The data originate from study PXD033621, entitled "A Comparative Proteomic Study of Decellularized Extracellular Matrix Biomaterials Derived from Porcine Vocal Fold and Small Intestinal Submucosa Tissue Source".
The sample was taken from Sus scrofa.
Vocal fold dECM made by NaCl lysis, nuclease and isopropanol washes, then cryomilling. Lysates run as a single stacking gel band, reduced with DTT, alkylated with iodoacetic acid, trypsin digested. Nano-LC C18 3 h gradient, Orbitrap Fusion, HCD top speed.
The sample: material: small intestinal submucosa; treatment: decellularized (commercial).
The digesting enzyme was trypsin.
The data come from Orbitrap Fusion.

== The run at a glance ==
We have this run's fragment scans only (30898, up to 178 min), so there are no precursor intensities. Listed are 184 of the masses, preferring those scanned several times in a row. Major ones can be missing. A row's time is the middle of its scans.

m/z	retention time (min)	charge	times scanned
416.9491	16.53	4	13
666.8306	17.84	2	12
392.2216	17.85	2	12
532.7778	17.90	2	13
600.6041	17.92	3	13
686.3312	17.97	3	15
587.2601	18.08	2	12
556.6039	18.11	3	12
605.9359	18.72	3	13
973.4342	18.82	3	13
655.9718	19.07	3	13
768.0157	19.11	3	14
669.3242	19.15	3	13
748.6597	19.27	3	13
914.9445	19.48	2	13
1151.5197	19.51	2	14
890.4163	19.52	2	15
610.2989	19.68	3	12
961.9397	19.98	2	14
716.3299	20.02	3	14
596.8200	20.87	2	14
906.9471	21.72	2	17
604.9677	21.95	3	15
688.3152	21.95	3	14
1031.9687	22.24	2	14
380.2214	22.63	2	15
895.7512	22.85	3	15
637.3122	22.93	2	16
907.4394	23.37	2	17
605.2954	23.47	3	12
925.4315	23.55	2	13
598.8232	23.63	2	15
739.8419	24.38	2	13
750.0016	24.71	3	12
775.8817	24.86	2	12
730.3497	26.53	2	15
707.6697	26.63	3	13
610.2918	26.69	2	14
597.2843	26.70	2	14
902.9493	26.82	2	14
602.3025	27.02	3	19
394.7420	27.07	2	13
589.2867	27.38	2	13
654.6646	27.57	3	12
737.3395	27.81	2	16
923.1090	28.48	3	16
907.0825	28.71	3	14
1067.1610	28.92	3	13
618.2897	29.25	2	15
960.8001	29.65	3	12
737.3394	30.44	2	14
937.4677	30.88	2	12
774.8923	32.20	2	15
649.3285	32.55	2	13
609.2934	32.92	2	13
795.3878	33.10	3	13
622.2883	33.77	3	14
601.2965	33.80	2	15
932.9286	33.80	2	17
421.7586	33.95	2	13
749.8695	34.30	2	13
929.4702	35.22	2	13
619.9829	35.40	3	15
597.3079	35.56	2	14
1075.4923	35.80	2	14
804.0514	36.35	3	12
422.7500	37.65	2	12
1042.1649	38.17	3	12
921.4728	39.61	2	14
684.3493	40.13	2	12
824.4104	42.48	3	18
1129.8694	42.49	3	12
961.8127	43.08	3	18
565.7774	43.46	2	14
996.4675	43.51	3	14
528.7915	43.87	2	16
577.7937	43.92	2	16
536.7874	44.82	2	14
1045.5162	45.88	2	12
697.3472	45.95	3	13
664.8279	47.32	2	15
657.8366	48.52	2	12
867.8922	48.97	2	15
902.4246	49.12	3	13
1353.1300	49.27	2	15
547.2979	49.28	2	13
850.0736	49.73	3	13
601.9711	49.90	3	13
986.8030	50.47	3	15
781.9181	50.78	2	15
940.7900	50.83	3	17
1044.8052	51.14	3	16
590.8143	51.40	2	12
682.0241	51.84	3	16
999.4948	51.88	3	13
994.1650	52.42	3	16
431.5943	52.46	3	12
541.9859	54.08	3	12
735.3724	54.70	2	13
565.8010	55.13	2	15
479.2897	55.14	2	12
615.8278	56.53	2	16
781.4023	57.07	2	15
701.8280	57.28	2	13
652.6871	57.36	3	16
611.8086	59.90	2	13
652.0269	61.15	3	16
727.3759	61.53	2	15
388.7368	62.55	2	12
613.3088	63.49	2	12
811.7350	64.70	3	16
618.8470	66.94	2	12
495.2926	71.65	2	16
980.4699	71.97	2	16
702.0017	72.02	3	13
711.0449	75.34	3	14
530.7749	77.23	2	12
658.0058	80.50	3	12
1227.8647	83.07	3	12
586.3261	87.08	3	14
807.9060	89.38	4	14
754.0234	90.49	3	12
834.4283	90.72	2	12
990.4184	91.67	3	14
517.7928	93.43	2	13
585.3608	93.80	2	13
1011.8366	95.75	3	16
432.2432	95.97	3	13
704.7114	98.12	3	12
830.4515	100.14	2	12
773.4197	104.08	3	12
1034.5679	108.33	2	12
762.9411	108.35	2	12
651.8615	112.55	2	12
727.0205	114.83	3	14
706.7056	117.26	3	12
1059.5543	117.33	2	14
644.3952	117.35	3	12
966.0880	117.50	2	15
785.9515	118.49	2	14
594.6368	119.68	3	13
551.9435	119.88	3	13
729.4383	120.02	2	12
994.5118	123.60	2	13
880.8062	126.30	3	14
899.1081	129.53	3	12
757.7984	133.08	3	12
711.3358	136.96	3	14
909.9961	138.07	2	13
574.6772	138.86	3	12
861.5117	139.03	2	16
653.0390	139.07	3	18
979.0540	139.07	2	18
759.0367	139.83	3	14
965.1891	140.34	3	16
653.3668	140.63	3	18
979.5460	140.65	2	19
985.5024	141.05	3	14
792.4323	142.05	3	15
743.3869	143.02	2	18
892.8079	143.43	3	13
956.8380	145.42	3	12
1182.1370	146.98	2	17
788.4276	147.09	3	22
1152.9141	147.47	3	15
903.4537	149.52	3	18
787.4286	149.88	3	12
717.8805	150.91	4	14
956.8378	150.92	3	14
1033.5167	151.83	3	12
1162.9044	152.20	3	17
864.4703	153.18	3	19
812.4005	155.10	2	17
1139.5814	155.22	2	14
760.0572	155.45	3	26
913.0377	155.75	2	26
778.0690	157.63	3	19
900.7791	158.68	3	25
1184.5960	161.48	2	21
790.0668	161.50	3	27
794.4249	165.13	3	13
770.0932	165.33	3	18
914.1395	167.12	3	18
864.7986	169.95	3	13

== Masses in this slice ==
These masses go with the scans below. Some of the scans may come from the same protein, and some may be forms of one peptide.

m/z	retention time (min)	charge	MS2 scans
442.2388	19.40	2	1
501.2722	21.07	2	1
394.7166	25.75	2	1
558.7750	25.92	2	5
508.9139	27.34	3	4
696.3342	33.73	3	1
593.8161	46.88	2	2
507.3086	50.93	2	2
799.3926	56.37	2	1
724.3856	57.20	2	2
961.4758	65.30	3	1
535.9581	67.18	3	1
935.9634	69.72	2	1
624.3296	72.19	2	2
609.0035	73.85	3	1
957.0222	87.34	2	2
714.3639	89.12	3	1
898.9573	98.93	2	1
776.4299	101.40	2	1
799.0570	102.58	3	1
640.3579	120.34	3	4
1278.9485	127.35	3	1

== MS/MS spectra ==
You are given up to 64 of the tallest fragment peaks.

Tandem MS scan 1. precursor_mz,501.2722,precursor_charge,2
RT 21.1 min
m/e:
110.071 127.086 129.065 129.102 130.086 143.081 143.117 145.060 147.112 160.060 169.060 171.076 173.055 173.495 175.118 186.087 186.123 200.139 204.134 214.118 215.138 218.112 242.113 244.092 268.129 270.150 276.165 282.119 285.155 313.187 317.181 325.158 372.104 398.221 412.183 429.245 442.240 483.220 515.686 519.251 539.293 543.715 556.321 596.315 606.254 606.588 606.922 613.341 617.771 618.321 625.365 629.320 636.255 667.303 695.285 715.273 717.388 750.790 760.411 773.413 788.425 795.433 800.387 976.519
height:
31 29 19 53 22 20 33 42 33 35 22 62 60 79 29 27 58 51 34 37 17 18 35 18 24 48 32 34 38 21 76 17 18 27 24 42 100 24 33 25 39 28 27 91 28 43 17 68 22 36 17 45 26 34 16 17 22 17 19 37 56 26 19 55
Marked peaks: 175.12 (y1 +R), 276.17 (y2 +T), 519.25 (y5 +AGD), 618.32 (y6 +V), 717.39 (y7 +V), 788.43 (y8 +A), 214.12 (b2 +NV), 285.16 (b3 +A), 268.13 (b3-NH3), 186.12 (a2)
Possible sequences:
1) NVAVVAGDTR (prob. 99%)
From: Extracellular matrix protein 1 (ECM1, A0A8D1P569)

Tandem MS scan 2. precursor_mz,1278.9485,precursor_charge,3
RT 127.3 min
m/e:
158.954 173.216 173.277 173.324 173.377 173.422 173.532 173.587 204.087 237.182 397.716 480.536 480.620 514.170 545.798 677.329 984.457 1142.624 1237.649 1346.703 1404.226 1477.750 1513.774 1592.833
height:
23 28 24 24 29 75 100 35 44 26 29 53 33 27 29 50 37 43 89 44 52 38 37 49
Marked peaks: 677.33 (y5), 1142.62 (y10), 1237.65 (y22++), 1346.70 (y24++ +AF), 1404.23 (y25++ +D), 1477.75 (y26++ +F)
Possible sequences:
1) FGSSDSAGTAFDAFPDQVAIQLNDTHPALAIP[+15.9949]ELM[+15.9949]R (prob. 35%)
2) other (prob. 65%)
From: Alpha-1,4 glucan phosphorylase (A0A4X1SEW9), if the peptide is right

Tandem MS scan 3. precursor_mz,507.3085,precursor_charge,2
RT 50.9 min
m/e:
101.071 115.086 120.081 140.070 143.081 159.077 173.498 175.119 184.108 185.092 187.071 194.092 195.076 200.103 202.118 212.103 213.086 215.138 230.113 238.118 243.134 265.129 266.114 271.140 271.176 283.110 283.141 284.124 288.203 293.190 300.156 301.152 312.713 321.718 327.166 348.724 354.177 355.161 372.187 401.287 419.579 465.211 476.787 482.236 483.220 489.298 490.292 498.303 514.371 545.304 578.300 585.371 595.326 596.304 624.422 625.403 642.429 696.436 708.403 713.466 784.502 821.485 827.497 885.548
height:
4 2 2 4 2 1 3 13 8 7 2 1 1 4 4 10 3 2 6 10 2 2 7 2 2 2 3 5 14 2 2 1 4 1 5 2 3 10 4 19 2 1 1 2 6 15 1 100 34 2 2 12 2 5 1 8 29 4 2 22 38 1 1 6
Marked peaks: 175.12 (y1 +R), 288.20 (y2 +L), 401.29 (y3 +I), 514.37 (y4 +L), 642.43 (y5 +Q), 321.72 (y5++), 713.47 (y6 +A), 784.50 (y7 +A), 885.55 (y8 +T), 230.11 (b2 +QT), 301.15 (b3 +A), 372.19 (b4 +A), 271.18 (y2-NH3), 625.40 (y5-NH3), 696.44 (y6-NH3), 348.72 (y6-NH3++), 212.10 (b2-H2O), 213.09 (b2-NH3), 283.14 (b3-H2O), 284.12 (b3-NH3), 354.18 (b4-H2O), 355.16 (b4-NH3), 482.24 (b5-H2O), 483.22 (b5-NH3), 596.30 (b6-NH3), 708.40 (b7-H2O), 821.49 (b8-H2O), 101.07 (a1), 202.12 (a2), 498.30 (precursor-H2O++), 115.09 (internal AA-CO), 143.08 (internal AA), 200.10 (internal AQ), 271.14 (internal AAQ)
Possible sequences:
1) QTAAQLILR (prob. 99%)
From: Core histone macro-H2A (A0A480IQL7)

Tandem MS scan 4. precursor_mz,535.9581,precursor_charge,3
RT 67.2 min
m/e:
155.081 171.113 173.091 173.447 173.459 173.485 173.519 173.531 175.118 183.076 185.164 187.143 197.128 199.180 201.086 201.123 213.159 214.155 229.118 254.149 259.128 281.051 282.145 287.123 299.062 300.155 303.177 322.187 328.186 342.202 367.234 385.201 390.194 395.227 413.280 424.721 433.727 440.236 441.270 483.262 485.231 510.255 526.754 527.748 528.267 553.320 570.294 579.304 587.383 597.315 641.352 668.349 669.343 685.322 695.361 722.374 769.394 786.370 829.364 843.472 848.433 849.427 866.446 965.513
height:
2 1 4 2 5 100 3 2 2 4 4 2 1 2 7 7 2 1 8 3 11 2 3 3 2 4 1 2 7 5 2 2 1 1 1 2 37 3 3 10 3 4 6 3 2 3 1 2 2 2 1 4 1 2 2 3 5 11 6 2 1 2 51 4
Marked peaks: 175.12 (y1 +R), 303.18 (y2 +Q), 440.24 (y3 +H), 553.32 (y4 +I), 668.35 (y5 +D), 769.39 (y6 +T), 385.20 (y6++), 866.45 (y7 +P), 433.73 (y7++), 965.51 (y8 +V), 483.26 (y8++), 597.32 (y10++ +DI), 201.09 (b2 +EA), 300.16 (b3 +V), 528.27 (b5 +LD), 641.35 (b6 +I), 848.43 (y7-H2O), 849.43 (y7-NH3), 424.72 (y7-H2O++), 183.08 (b2-H2O), 282.15 (b3-H2O), 395.23 (b4-H2O), 510.26 (b5-H2O), 173.09 (a2), 171.11 (internal AV), 185.16 (internal VL-CO), 197.13 (internal VP), 201.12 (internal LD-CO), 213.16 (internal VL), 229.12 (internal LD), 328.19 (internal VLD), 342.20 (internal LDI), 441.27 (internal VLDI)
Possible sequences:
1) EAVLDIVPTDIHQR (prob. 99%)
From: Fructose-1,6-bisphosphatase 1 (FBP1, P00636)

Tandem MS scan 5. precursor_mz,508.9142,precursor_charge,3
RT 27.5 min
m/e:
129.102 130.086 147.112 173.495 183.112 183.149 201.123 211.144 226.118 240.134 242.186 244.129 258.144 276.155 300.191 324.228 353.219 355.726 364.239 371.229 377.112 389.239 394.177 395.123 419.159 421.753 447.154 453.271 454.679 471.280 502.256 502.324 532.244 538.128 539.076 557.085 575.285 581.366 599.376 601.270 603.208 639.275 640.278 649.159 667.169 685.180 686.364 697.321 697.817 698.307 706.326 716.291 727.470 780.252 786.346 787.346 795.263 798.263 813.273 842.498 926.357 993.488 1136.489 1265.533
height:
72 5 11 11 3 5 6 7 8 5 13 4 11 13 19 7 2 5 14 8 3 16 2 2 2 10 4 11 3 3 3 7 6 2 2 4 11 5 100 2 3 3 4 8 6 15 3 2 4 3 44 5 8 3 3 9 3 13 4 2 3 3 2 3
Marked peaks: no ion series assigned
Possible sequences: none found

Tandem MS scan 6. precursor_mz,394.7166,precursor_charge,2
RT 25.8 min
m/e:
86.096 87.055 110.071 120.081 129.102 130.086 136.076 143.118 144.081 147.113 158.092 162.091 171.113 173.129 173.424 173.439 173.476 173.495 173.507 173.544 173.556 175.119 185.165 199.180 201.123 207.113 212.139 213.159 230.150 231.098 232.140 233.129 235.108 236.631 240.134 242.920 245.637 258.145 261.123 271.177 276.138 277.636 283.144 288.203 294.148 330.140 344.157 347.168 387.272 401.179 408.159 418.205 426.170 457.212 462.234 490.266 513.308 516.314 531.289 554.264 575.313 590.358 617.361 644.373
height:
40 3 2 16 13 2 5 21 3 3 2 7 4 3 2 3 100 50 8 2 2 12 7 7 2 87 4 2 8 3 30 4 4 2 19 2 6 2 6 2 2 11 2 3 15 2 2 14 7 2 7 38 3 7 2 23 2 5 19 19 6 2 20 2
Marked peaks: 175.12 (y1 +R), 232.14 (y2 +G), 347.17 (y3 +N[+0.9840]), 418.21 (y4 +A), 531.29 (y5 +L), 644.37 (y6 +L), 258.15 (b3 +GSL), 158.09 (y1-NH3), 330.14 (y3-NH3), 401.18 (y4-NH3), 240.13 (b3-H2O), 230.15 (a3), 86.10 (imm(L/I))
Possible sequences:
1) GSLLAN[+0.9840]GR (prob. 98%)
From: Ceruloplasmin (I3VKE6)

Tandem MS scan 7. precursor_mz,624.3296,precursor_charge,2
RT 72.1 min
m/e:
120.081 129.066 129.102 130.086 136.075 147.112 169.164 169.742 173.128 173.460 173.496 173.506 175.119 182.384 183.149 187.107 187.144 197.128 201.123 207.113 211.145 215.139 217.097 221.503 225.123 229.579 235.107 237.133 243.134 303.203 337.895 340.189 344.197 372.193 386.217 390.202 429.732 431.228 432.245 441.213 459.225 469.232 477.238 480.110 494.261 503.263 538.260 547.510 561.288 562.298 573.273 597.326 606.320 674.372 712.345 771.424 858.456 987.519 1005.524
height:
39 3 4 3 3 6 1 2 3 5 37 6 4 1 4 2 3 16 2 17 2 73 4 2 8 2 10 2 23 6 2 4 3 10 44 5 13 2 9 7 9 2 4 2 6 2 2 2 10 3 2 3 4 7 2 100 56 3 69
Marked peaks: 147.11 (y1 +K), 303.20 (y3 +GV), 432.25 (y4 +E), 561.29 (y5 +E), 674.37 (y6 +L), 771.42 (y7 +P), 386.22 (y7++), 858.46 (y8 +S), 429.73 (y8++), 1005.52 (y9 +F), 503.26 (y9++), 243.13 (b2 +EI), 390.20 (b3 +F), 477.24 (b4 +S), 129.10 (y1-H2O), 130.09 (y1-NH3), 987.52 (y9-H2O), 494.26 (y9-H2O++), 225.12 (b2-H2O), 372.19 (b3-H2O), 459.23 (b4-H2O), 215.14 (a2), 183.15 (internal PL-CO), 207.11 (internal FS-CO), 211.15 (internal PL), 217.10 (internal FS-H2O), 235.11 (internal FS), 340.19 (internal PLE), 469.23 (internal PLEE), 120.08 (imm(F))
Possible sequences:
1) EIFSPLEEGVK (prob. 99%)
From: Guanylate binding protein 1, interferon-inducible (LOC100523492, A0A8D0VVA6)

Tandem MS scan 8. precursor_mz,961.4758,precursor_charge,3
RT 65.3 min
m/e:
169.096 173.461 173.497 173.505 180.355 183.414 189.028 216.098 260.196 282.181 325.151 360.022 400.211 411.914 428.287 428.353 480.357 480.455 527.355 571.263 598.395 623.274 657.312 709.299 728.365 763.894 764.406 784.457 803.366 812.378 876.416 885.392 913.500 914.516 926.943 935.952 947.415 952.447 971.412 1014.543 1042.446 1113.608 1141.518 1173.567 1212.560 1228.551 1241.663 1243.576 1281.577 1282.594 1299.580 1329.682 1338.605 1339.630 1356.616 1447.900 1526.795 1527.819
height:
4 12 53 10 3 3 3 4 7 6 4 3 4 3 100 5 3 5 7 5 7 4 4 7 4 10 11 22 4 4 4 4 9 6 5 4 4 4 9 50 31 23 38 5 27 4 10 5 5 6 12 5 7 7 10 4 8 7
Marked peaks: 260.20 (y2 +LK), 428.29 (y4 +PA), 527.36 (y5 +V), 598.40 (y6 +A), 784.46 (y8 +GE), 913.50 (y9 +E), 1014.54 (y10 +T), 1113.61 (y11 +V), 1241.66 (y12 +Q), 1526.80 (y15 +PTS), 763.89 (y15++), 971.41 (b8), 1042.45 (b9 +A), 1141.52 (b10 +V), 571.26 (b10++), 1212.56 (b11 +A), 1299.58 (b12 +S), 1356.62 (b13 +G), 885.39 (b17++), 1281.58 (b12-H2O), 1338.61 (b13-H2O), 812.38 (b16-H2O++), 876.42 (b17-H2O++), 169.10 (internal PA), 216.10 (internal SQ), 282.18 (internal PAL)
Possible sequences:
1) IM[+15.9949]EIH[+15.9949]EDAAVASGPTSQVTEGEAVPALK (prob. 65%)
2) other (prob. 35%)
From: A kinase-anchoring proteins AKAP-5 and AKAP-12 calmodulin (CaM)-binding domain-containing protein (A0A4X1VRB0), if the peptide is right

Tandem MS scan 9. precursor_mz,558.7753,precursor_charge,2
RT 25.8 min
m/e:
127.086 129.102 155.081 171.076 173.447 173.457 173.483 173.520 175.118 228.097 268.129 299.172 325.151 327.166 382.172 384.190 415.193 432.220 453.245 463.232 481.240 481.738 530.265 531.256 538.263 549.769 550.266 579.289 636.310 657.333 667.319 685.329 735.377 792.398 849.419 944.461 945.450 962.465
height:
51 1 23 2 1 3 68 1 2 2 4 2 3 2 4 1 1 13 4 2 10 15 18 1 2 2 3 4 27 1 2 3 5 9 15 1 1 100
Marked peaks: 175.12 (y1 +R), 432.22 (y3 +QE), 579.29 (y4 +F), 944.46 (y8), 327.17 (b4), 538.26 (b6 +PN), 685.33 (b7 +F), 415.19 (y3-NH3), 155.08 (b2-H2O), 667.32 (b7-H2O), 299.17 (a4), 657.33 (a7), 549.77 (precursor-H2O++), 550.27 (precursor-NH3++)
Possible sequences:
1) ATPGPNFQER (prob. 90%)
From: Palmdelphin (PALMD, Q2MJV9)

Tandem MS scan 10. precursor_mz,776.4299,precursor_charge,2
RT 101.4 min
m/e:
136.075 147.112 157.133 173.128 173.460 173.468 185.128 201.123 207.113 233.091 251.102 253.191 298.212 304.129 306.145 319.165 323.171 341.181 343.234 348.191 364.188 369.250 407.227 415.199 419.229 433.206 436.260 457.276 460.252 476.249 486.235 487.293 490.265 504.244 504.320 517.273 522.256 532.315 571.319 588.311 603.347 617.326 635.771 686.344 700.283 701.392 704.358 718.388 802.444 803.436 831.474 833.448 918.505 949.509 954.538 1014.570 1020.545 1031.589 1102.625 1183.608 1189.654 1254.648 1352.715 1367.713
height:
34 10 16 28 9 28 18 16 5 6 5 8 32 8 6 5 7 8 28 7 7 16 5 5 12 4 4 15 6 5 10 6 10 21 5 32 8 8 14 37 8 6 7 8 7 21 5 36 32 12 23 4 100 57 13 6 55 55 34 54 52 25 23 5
Marked peaks: 147.11 (y1 +K), 460.25 (y4 +NQA), 517.27 (y5 +G), 588.31 (y6 +A), 701.39 (y7 +L), 802.44 (y8 +T), 949.51 (y9 +F), 1020.55 (y10 +A), 1183.61 (y11 +Y), 1254.65 (y12 +A), 185.13 (b2 +AL), 298.21 (b3 +L), 369.25 (b4 +A), 532.32 (b5 +Y), 603.35 (b6 +A), 201.12 (y2-NH3), 833.45 (b8-H2O), 157.13 (a2), 504.32 (a5), 306.15 (internal AYA), 348.19 (internal LAY), 419.23 (internal LAYA), 136.08 (imm(Y))
Possible sequences:
1) ALLAYAFTLAGNQAK (prob. 99%)
From: PZP alpha-2-macroglobulin like (PZP, A0A8D0PV72)
Probable second peptide in the scan: SLYSAISLFNNPVK/2 at m/z 776.92, with 343.23 (y3), 364.19 (b3), 457.28 (y4), 522.26 (b5), 571.32 (y5), 718.39 (y6), 831.47 (y7), 918.51 (y8), 1031.59 (y9), 1102.63 (y10), 1189.65 (y11), 1352.72 (y12)

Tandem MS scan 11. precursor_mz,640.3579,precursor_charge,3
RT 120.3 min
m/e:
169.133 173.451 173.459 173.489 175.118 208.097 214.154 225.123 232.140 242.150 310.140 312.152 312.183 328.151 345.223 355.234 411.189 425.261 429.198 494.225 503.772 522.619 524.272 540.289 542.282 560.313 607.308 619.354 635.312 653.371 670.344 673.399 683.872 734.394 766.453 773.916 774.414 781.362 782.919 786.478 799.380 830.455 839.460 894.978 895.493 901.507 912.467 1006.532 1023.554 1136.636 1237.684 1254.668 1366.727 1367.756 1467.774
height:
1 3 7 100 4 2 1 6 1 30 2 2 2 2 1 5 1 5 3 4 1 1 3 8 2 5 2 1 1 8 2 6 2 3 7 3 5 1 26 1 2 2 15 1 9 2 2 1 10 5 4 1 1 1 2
Marked peaks: 175.12 (y1 +R), 425.26 (y3 +LH), 540.29 (y4 +D), 653.37 (y5 +L), 766.45 (y6 +L), 895.49 (y7 +E), 1023.55 (y8 +Q), 1136.64 (y9 +L), 1237.68 (y10 +T), 619.35 (y10++), 1366.73 (y11 +E), 683.87 (y11++), 1467.77 (y12 +T), 734.39 (y12++), 782.92 (y13++ +P), 839.46 (y14++ +L), 242.15 (b2 +LQ), 355.23 (b3 +L), 1006.53 (y8-NH3), 503.77 (y8-NH3++), 560.31 (y9-NH3++), 773.92 (y13-H2O++), 774.41 (y13-NH3++), 830.46 (y14-H2O++), 894.98 (y15-NH3++), 225.12 (b2-NH3), 214.15 (a2), 310.14 (internal PTE-H2O), 328.15 (internal PTE), 429.20 (internal PTET), 542.28 (internal PTETL)
Possible sequences:
1) LQLPTETLQELLDLHR (prob. 99%)
From: Guanylate binding protein 1, interferon-inducible (LOC100523492, A0A8D0VVA6)

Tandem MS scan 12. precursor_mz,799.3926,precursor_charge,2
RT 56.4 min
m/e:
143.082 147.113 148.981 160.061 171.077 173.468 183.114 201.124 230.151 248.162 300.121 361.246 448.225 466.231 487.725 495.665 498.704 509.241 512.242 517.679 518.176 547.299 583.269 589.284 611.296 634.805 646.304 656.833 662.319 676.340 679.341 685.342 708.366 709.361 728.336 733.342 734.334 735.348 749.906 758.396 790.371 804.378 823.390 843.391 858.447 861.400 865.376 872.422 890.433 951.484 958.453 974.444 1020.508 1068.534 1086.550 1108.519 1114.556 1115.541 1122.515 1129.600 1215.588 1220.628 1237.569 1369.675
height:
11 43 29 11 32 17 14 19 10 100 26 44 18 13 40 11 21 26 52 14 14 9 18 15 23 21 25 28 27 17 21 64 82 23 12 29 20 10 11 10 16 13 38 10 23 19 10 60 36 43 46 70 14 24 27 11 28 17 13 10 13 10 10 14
Marked peaks: 147.11 (y1 +K), 248.16 (y2 +T), 361.25 (y3 +L), 512.24 (y4 +C[+47.9847]), 708.37 (y6 +PV), 823.39 (y7 +D), 951.48 (y8 +K), 1114.56 (y9 +Y), 1215.59 (y10 +T), 656.83 (y11++ +P), 1369.68 (y12 +G), 685.34 (y12++), 890.43 (b8), 1086.55 (b10 +PV), 1237.57 (b11 +C[+47.9847]), 230.15 (y2-H2O), 676.34 (y12-H2O++), 466.23 (b5-H2O), 872.42 (b8-H2O), 1068.53 (b10-H2O), 201.12 (a2)
Possible sequences:
1) EVGPTYKDPVC[+47.9847]LTK (prob. 90%)
From: Ceruloplasmin (I3VKE6)

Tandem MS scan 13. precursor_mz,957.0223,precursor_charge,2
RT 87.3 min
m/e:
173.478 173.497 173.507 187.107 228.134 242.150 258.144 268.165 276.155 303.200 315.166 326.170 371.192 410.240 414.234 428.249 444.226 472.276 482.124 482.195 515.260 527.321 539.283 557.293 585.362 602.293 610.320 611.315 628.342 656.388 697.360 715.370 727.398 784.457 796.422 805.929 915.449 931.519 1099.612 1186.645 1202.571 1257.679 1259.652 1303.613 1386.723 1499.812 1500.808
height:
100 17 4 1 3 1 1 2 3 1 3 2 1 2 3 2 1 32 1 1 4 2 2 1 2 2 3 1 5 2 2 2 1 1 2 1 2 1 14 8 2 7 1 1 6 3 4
Marked peaks: 276.16 (y2 +EK), 472.28 (y4 +PV), 585.36 (y5 +I), 656.39 (y6 +A), 784.46 (y7 +Q), 931.52 (y8 +F), 1099.61 (y10 +PA), 1186.65 (y11 +S), 1257.68 (y12 +A), 1386.72 (y13 +E), 1499.81 (y14 +L), 187.11 (b2 +VS), 414.23 (b4 +VQ), 527.32 (b5 +L), 727.40 (b7 +EA), 258.14 (y2-H2O), 805.93 (y15-NH3++), 268.17 (b3-H2O), 796.42 (b8-H2O), 315.17 (internal SVQ), 326.17 (internal PVE), 371.19 (internal QLE), 410.24 (internal QAIP), 428.25 (internal SVQL), 444.23 (internal PAFQ), 515.26 (internal PAFQA), 628.34 (internal PAFQAI), 1500.81 (y14 isotope)
Possible sequences:
1) VSVQLEASPAFQAIPVEK (prob. 99%)
From: PZP alpha-2-macroglobulin like (PZP, A0A8D0PV72)

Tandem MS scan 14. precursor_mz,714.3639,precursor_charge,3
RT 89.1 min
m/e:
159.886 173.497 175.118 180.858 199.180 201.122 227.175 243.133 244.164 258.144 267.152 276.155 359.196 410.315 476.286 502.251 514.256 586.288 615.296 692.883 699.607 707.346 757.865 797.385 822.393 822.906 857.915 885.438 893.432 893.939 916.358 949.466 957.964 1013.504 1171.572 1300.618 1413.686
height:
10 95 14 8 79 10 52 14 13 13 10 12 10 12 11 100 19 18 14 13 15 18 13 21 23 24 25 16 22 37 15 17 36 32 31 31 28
Marked peaks: 276.16 (y2 +EK), 502.25 (y4 +PE), 885.44 (y7 +HFV), 1013.50 (y9 +GA), 1171.57 (y11 +SA), 586.29 (y11++), 1300.62 (y12 +E), 1413.69 (y13 +L), 707.35 (y13++), 757.87 (y14++ +T), 822.39 (y15++ +E), 857.92 (y16++ +A), 893.43 (y17++ +A), 957.96 (y18++ +E), 227.18 (b2 +IL), 258.14 (y2-H2O), 199.18 (a2), 243.13 (internal LE), 893.94 (y17++ isotope)
Possible sequences:
1) ILEAAETLESAGAHFVPEEK (prob. 99%)
From: A kinase-anchoring proteins AKAP-5 and AKAP-12 calmodulin (CaM)-binding domain-containing protein (A0A4X1VRB0)

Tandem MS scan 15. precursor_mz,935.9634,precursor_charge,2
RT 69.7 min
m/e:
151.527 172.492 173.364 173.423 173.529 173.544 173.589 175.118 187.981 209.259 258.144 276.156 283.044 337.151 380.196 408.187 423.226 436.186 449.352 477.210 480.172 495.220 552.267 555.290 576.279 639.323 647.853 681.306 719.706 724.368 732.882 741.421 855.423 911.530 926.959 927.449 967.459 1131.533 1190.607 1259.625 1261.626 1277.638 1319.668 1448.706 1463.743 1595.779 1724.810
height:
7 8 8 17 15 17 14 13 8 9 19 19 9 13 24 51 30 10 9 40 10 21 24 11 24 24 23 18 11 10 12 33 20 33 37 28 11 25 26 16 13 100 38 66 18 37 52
Marked peaks: 276.16 (y2 +EK), 423.23 (y3 +F), 552.27 (y4 +E), 681.31 (y5 +E), 1277.64 (y10), 639.32 (y10++), 1463.74 (y12 +SV), 337.15 (b4), 408.19 (b5 +A), 495.22 (b6 +S), 1190.61 (b12), 1319.67 (b13 +E), 1448.71 (b14 +E), 1595.78 (b15 +F), 1724.81 (b16 +E), 258.14 (y2-H2O), 1259.63 (y10-H2O), 477.21 (b6-H2O), 576.28 (b7-H2O), 380.20 (a5), 926.96 (precursor-H2O++), 927.45 (precursor-NH3++)
Possible sequences:
1) [-17.0265]-QAGPASVPLRTEEEFEK (prob. 99%)
From: Protein disulfide-isomerase (grp-58, E1CAJ5)

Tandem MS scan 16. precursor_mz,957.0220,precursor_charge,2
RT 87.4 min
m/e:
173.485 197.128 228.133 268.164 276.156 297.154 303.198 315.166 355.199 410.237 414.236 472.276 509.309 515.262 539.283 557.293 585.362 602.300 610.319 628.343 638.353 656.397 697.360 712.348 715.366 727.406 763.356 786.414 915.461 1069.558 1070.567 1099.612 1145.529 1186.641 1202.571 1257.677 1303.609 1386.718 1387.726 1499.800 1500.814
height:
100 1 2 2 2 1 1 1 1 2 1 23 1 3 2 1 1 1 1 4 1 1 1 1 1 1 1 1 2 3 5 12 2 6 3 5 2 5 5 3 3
Same precursor as scan 13 and at about the same time. Shared peaks include scan 13's y4, y5, y6, y10, y11, y12, y13 and y14.
Marked peaks: 276.16 (y2 +EK), 472.28 (y4 +PV), 585.36 (y5 +I), 656.40 (y6 +A), 1099.61 (y10), 1186.64 (y11 +S), 1257.68 (y12 +A), 1386.72 (y13 +E), 1499.80 (y14 +L), 414.24 (b4), 727.41 (b7 +LEA), 268.16 (b3-H2O), 509.31 (b5-H2O), 638.35 (b6-H2O), 297.15 (internal SVQ-H2O), 315.17 (internal SVQ), 410.24 (internal QAIP), 515.26 (internal PAFQA), 628.34 (internal PAFQAI), 1387.73 (y13 isotope), 1500.81 (y14 isotope)
Possible sequences:
1) VSVQLEASPAFQAIPVEK (prob. 99%)
From: PZP alpha-2-macroglobulin like (PZP, A0A8D0PV72)

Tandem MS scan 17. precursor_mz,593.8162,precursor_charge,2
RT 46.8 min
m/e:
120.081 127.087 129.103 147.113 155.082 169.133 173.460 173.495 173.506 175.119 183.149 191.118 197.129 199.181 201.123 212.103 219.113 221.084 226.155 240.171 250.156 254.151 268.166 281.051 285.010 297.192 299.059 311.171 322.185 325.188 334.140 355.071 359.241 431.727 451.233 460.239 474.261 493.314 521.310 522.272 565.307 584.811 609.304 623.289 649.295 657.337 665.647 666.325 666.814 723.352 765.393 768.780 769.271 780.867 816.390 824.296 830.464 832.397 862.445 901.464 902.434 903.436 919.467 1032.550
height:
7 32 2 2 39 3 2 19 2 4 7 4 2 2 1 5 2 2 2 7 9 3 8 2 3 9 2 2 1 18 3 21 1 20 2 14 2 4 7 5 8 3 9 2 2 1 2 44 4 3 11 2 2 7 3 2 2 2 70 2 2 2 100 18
Marked peaks: 175.12 (y1 +R), 451.23 (y3 +M[+31.9898]L), 522.27 (y4 +A), 609.30 (y5 +S), 666.33 (y6 +G), 765.39 (y7 +V), 862.45 (y8 +P), 431.73 (y8++), 919.47 (y9 +G), 460.24 (y9++), 1032.55 (y10 +I), 565.31 (y11++ +P), 155.08 (b2 +GP), 268.17 (b3 +I), 325.19 (b4 +G), 521.31 (b6 +PV), 649.30 (y6-NH3), 901.46 (y9-H2O), 902.43 (y9-NH3), 250.16 (b3-H2O), 127.09 (a2), 240.17 (a3), 297.19 (a4), 493.31 (a6), 584.81 (precursor-H2O++), 169.13 (internal PV-CO), 197.13 (internal PV), 254.15 (internal GPV), 311.17 (internal GPVG)
Possible sequences:
1) GPIGPVGSAM[+31.9898]LR (prob. 90%)
From: PZP alpha-2-macroglobulin like (PZP, A0A8D0PV72)

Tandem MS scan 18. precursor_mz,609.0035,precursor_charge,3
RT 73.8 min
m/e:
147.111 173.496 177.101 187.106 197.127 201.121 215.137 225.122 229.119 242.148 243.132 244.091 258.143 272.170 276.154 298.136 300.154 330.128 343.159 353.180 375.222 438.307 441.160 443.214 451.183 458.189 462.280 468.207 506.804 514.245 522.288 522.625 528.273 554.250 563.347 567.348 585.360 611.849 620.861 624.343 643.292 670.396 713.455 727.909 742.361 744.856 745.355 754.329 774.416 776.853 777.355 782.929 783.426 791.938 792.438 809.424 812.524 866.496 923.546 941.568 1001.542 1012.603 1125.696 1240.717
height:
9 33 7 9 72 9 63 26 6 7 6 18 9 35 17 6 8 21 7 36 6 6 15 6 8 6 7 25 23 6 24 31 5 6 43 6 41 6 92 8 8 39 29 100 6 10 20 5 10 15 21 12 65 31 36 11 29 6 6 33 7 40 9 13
Marked peaks: 147.11 (y1 +K), 276.15 (y2 +E), 375.22 (y3 +V), 585.36 (y5 +PL), 713.46 (y6 +K), 812.52 (y7 +V), 941.57 (y8 +E), 1012.60 (y9 +A), 506.80 (y9++), 1125.70 (y10 +L), 563.35 (y10++), 1240.72 (y11 +D), 620.86 (y11++), 670.40 (y12++ +V), 727.91 (y13++ +D), 791.94 (y14++ +Q), 243.13 (b2 +EL), 258.14 (y2-H2O), 567.35 (y5-H2O), 462.28 (y8-H2O++), 782.93 (y14-H2O++), 783.43 (y14-NH3++), 225.12 (b2-H2O), 353.18 (b3-H2O), 468.21 (b4-H2O), 215.14 (a2), 201.12 (internal DL-CO), 229.12 (internal DL), 242.15 (internal LQ), 244.09 (internal QD), 300.15 (internal DLA), 330.13 (internal DVD), 343.16 (internal QDV), 438.31 (internal VKPL), 443.21 (internal DVDL), 458.19 (internal QDVD), 792.44 (y14++ isotope)
Possible sequences:
1) ELQDVDLAEVKPLVEK (prob. 99%)
From: N-myc downstream regulated 1 (NDRG1, A0A4X1SPG7)

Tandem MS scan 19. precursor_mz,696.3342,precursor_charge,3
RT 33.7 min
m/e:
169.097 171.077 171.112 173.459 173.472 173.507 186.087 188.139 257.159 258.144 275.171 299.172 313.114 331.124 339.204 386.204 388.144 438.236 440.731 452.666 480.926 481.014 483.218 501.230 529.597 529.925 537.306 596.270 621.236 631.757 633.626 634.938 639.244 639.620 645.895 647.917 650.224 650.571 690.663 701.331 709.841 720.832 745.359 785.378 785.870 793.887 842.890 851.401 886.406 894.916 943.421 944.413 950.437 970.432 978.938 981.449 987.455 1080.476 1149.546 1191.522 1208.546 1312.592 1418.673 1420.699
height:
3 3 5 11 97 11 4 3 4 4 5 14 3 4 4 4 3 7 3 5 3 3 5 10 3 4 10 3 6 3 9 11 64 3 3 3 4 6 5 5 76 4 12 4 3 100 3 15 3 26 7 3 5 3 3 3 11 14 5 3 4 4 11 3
Marked peaks: 275.17 (y2 +QK), 438.24 (y3 +Y), 537.31 (y4 +V), 943.42 (y7 +QM[+31.9898]D), 1080.48 (y8 +H), 1208.55 (y9 +Q), 1418.67 (y11 +PL), 709.84 (y11++), 745.36 (y12++ +A), 793.89 (y13++ +P), 851.40 (y14++ +D), 894.92 (y15++ +S), 987.46 (y17++ +GQ), 171.11 (b2 +LG), 299.17 (b3 +Q), 386.20 (b4 +S), 501.23 (b5 +D), 257.16 (y2-H2O), 258.14 (y2-NH3), 1191.52 (y9-NH3), 701.33 (y11-NH3++), 785.38 (y13-NH3++), 842.89 (y14-NH3++), 886.41 (y15-NH3++), 950.44 (y16-NH3++), 978.94 (y17-NH3++), 483.22 (b5-H2O), 690.66 (precursor-NH3+++), 169.10 (internal PA), 186.09 (internal GQ), 313.11 (internal QSD-H2O), 331.12 (internal QSD), 339.20 (internal PLQ), 388.14 (internal GQSD)
Possible sequences:
1) LGQSDPAPLQHQM[+31.9898]DVYQK (prob. 85%)
2) other (prob. 15%)
From: Transketolase (TKT, A0A8D2BKD7)

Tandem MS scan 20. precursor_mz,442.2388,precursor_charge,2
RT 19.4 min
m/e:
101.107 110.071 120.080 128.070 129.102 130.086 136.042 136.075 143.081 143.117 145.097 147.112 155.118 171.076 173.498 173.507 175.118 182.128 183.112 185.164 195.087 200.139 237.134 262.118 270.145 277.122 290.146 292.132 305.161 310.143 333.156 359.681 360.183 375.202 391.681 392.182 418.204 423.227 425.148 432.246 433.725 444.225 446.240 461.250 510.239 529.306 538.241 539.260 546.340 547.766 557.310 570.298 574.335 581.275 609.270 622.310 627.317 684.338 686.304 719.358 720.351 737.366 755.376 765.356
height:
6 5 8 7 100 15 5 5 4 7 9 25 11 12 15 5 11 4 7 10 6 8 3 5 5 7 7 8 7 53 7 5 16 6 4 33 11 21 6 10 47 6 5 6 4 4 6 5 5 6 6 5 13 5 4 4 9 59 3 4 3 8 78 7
Marked peaks: 147.11 (y1 +K), 310.14 (y2 +M[+31.9898]), 423.23 (y3 +L), 570.30 (y4 +F), 627.32 (y5 +G), 684.34 (y6 +G), 755.38 (y7 +A), 200.14 (b2 +KA), 461.25 (b5 +GGF), 574.34 (b6 +L), 737.37 (b7 +M[+31.9898]), 129.10 (y1-H2O), 130.09 (y1-NH3), 292.13 (y2-H2O), 182.13 (b2-H2O), 183.11 (b2-NH3), 444.23 (b5-NH3), 557.31 (b6-NH3), 719.36 (b7-H2O), 360.18 (b7-H2O++), 101.11 (a1), 546.34 (a6), 433.73 (precursor-NH3++), 262.12 (internal GGF), 277.12 (internal LM[+31.9898]), 333.16 (internal AGGF), 375.20 (internal GGFL), 120.08 (imm(F))
Possible sequences:
1) KAGGFLM[+31.9898]K (prob. 90%)
From: Phosphoglycerate kinase 1 (PGK1, Q7SIB7)

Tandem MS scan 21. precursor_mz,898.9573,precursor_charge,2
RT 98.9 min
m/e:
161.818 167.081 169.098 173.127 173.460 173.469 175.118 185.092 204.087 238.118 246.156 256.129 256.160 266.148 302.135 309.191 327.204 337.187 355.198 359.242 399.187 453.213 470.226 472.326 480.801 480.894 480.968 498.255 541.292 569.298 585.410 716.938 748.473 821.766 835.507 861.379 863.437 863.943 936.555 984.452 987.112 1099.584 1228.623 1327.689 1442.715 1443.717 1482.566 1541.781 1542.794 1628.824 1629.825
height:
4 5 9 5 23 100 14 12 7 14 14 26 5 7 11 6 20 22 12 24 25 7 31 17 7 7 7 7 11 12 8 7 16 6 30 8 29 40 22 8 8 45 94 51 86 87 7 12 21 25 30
Marked peaks: 175.12 (y1 +R), 246.16 (y2 +A), 359.24 (y3 +L), 472.33 (y4 +L), 585.41 (y5 +L), 748.47 (y6 +Y), 835.51 (y7 +S), 936.56 (y8 +T), 1099.58 (y9 +M[+31.9898]), 1228.62 (y10 +E), 1327.69 (y11 +V), 1442.72 (y12 +D), 1541.78 (y13 +V), 1628.82 (y14 +S), 863.44 (y15++ +P), 169.10 (b2 +AP), 256.13 (b3 +S), 355.20 (b4 +V), 470.23 (b5 +D), 569.30 (b6 +V), 861.38 (b8 +EM[+31.9898]), 541.29 (y9-H2O++), 238.12 (b3-H2O), 337.19 (b4-H2O), 327.20 (a4), 167.08 (internal PS-H2O), 185.09 (internal PS), 302.14 (internal SVD), 399.19 (internal PSVD), 498.26 (internal PSVDV), 863.94 (y15++ isotope), 1443.72 (y12 isotope), 1542.79 (y13 isotope), 1629.83 (y14 isotope)
Possible sequences:
1) APSVDVEM[+31.9898]TSYLLLAR (prob. 90%)
From: PZP alpha-2-macroglobulin like (PZP, A0A8D0PV72)

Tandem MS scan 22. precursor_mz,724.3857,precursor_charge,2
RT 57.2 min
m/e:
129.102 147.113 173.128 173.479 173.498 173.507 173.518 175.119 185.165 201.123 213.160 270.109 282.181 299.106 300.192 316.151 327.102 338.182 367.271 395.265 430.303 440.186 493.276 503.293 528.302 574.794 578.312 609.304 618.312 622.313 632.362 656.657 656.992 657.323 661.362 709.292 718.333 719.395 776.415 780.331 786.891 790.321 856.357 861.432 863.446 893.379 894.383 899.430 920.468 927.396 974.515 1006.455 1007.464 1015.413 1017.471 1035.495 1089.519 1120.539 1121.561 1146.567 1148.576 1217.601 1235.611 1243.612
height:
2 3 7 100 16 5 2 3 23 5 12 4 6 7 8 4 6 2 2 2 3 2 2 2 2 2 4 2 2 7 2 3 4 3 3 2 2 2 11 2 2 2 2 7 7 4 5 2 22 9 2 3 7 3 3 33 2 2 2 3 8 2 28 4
Marked peaks: 147.11 (y1 +K), 430.30 (y4 +LAV), 632.36 (y6 +SD), 719.40 (y7 +S), 776.42 (y8 +G), 863.45 (y9 +S), 920.47 (y10 +G), 1035.50 (y11 +D), 1148.58 (y12 +L), 574.79 (y12++), 1235.61 (y13 +S), 618.31 (y13++), 213.16 (b2 +LV), 300.19 (b3 +S), 528.30 (b5 +LD), 129.10 (y1-H2O), 1217.60 (y13-H2O), 609.30 (y13-H2O++), 282.18 (b3-H2O), 395.27 (b4-H2O), 185.17 (a2), 173.13 (internal SL-CO), 201.12 (internal SL), 316.15 (internal SLD)
Possible sequences:
1) LVSLDGSGSSDLAVK (prob. 99%)
From: PZP alpha-2-macroglobulin like (PZP, A0A8D0PV72)

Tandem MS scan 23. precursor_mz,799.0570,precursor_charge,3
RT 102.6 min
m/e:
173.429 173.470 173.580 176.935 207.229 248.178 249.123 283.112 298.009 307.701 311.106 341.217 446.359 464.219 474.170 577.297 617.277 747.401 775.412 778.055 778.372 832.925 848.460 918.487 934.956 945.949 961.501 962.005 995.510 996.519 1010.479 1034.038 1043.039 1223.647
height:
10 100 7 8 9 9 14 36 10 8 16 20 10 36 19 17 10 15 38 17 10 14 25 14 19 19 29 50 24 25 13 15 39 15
Marked peaks: 464.22 (y4), 577.30 (y5 +I), 747.40 (y7 +GL), 848.46 (y8 +T), 995.51 (y9 +F), 1223.65 (y11 +DI), 775.41 (y14++ +PTK), 832.93 (y15++ +D), 961.50 (y18++ +SAV), 1043.04 (y19++ +Y), 311.11 (b2 +M[+15.9949]Y), 474.17 (b3 +Y), 1034.04 (y19-H2O++), 283.11 (a2), 249.12 (internal FT), 341.22 (internal GLIG), 962.01 (y18++ isotope), 996.52 (y9 isotope)
Possible sequences:
1) M[+15.9949]YYSAVDPTKDIFTGLIGPM[+31.9898]K (prob. 85%)
2) other (prob. 15%)
From: Ceruloplasmin (I3VKE6)

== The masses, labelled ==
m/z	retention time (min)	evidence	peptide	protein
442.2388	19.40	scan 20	KAGGFLM[+31.9898]K	PGK1
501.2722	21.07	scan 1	NVAVVAGDTR	ECM1
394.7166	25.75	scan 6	GSLLAN[+0.9840]GR	Ceruloplasmin (I3VKE6)
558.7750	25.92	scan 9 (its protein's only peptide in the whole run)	ATPGPNFQER	PALMD (rests on one peptide)
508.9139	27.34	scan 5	unassigned	-
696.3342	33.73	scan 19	LGQSDPAPLQHQM[+31.9898]DVYQK	TKT
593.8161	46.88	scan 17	GPIGPVGSAM[+31.9898]LR	PZP
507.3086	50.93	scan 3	QTAAQLILR	Core histone macro-H2A (A0A480IQL7)
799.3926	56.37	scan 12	EVGPTYKDPVC[+47.9847]LTK	Ceruloplasmin (I3VKE6)
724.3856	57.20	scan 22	LVSLDGSGSSDLAVK	PZP
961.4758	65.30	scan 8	IM[+15.9949]EIH[+15.9949]EDAAVASGPTSQVTEGEAVPALK (uncertain)	A kinase-anchoring proteins AKAP-5 and AKAP-12 calmodulin (CaM)-binding domain-containing protein (A0A4X1VRB0), if the peptide is right
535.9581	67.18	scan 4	EAVLDIVPTDIHQR	FBP1
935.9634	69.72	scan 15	[-17.0265]-QAGPASVPLRTEEEFEK	grp-58
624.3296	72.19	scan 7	EIFSPLEEGVK	Guanylate binding protein 1, interferon-inducible (A0A8D0VVA6)
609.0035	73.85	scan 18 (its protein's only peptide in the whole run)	ELQDVDLAEVKPLVEK	NDRG1 (rests on one peptide)
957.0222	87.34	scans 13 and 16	VSVQLEASPAFQAIPVEK	PZP
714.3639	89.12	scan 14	ILEAAETLESAGAHFVPEEK	A kinase-anchoring proteins AKAP-5 and AKAP-12 calmodulin (CaM)-binding domain-containing protein (A0A4X1VRB0)
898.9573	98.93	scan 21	APSVDVEM[+31.9898]TSYLLLAR	PZP
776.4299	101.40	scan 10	ALLAYAFTLAGNQAK	PZP
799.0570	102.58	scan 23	M[+15.9949]YYSAVDPTKDIFTGLIGPM[+31.9898]K	Ceruloplasmin (I3VKE6)
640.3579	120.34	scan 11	LQLPTETLQELLDLHR	Guanylate binding protein 1, interferon-inducible (A0A8D0VVA6)
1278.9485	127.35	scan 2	FGSSDSAGTAFDAFPDQVAIQLNDTHPALAIP[+15.9949]ELM[+15.9949]R (only a guess)	Alpha-1,4 glucan phosphorylase (A0A4X1SEW9), if the peptide is right

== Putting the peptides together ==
- Scans 6, 12 and 23: 3 peptides of Ceruloplasmin (I3VKE6). These scans cover residues 524-558 and 563-570 of its 1100 residues.
- Scans 7 and 11: 2 peptides of Guanylate binding protein 1, interferon-inducible (LOC100523492, A0A8D0VVA6). These scans cover residues 345-360 and 415-425 of its 595 residues.
- Scans 10, 13, 16, 17, 21 and 22: 5 peptides of PZP alpha-2-macroglobulin like (PZP, A0A8D0PV72). These scans cover residues 747-758, 794-808, 875-892, 1198-1212 and 1250-1265 of its 1526 residues.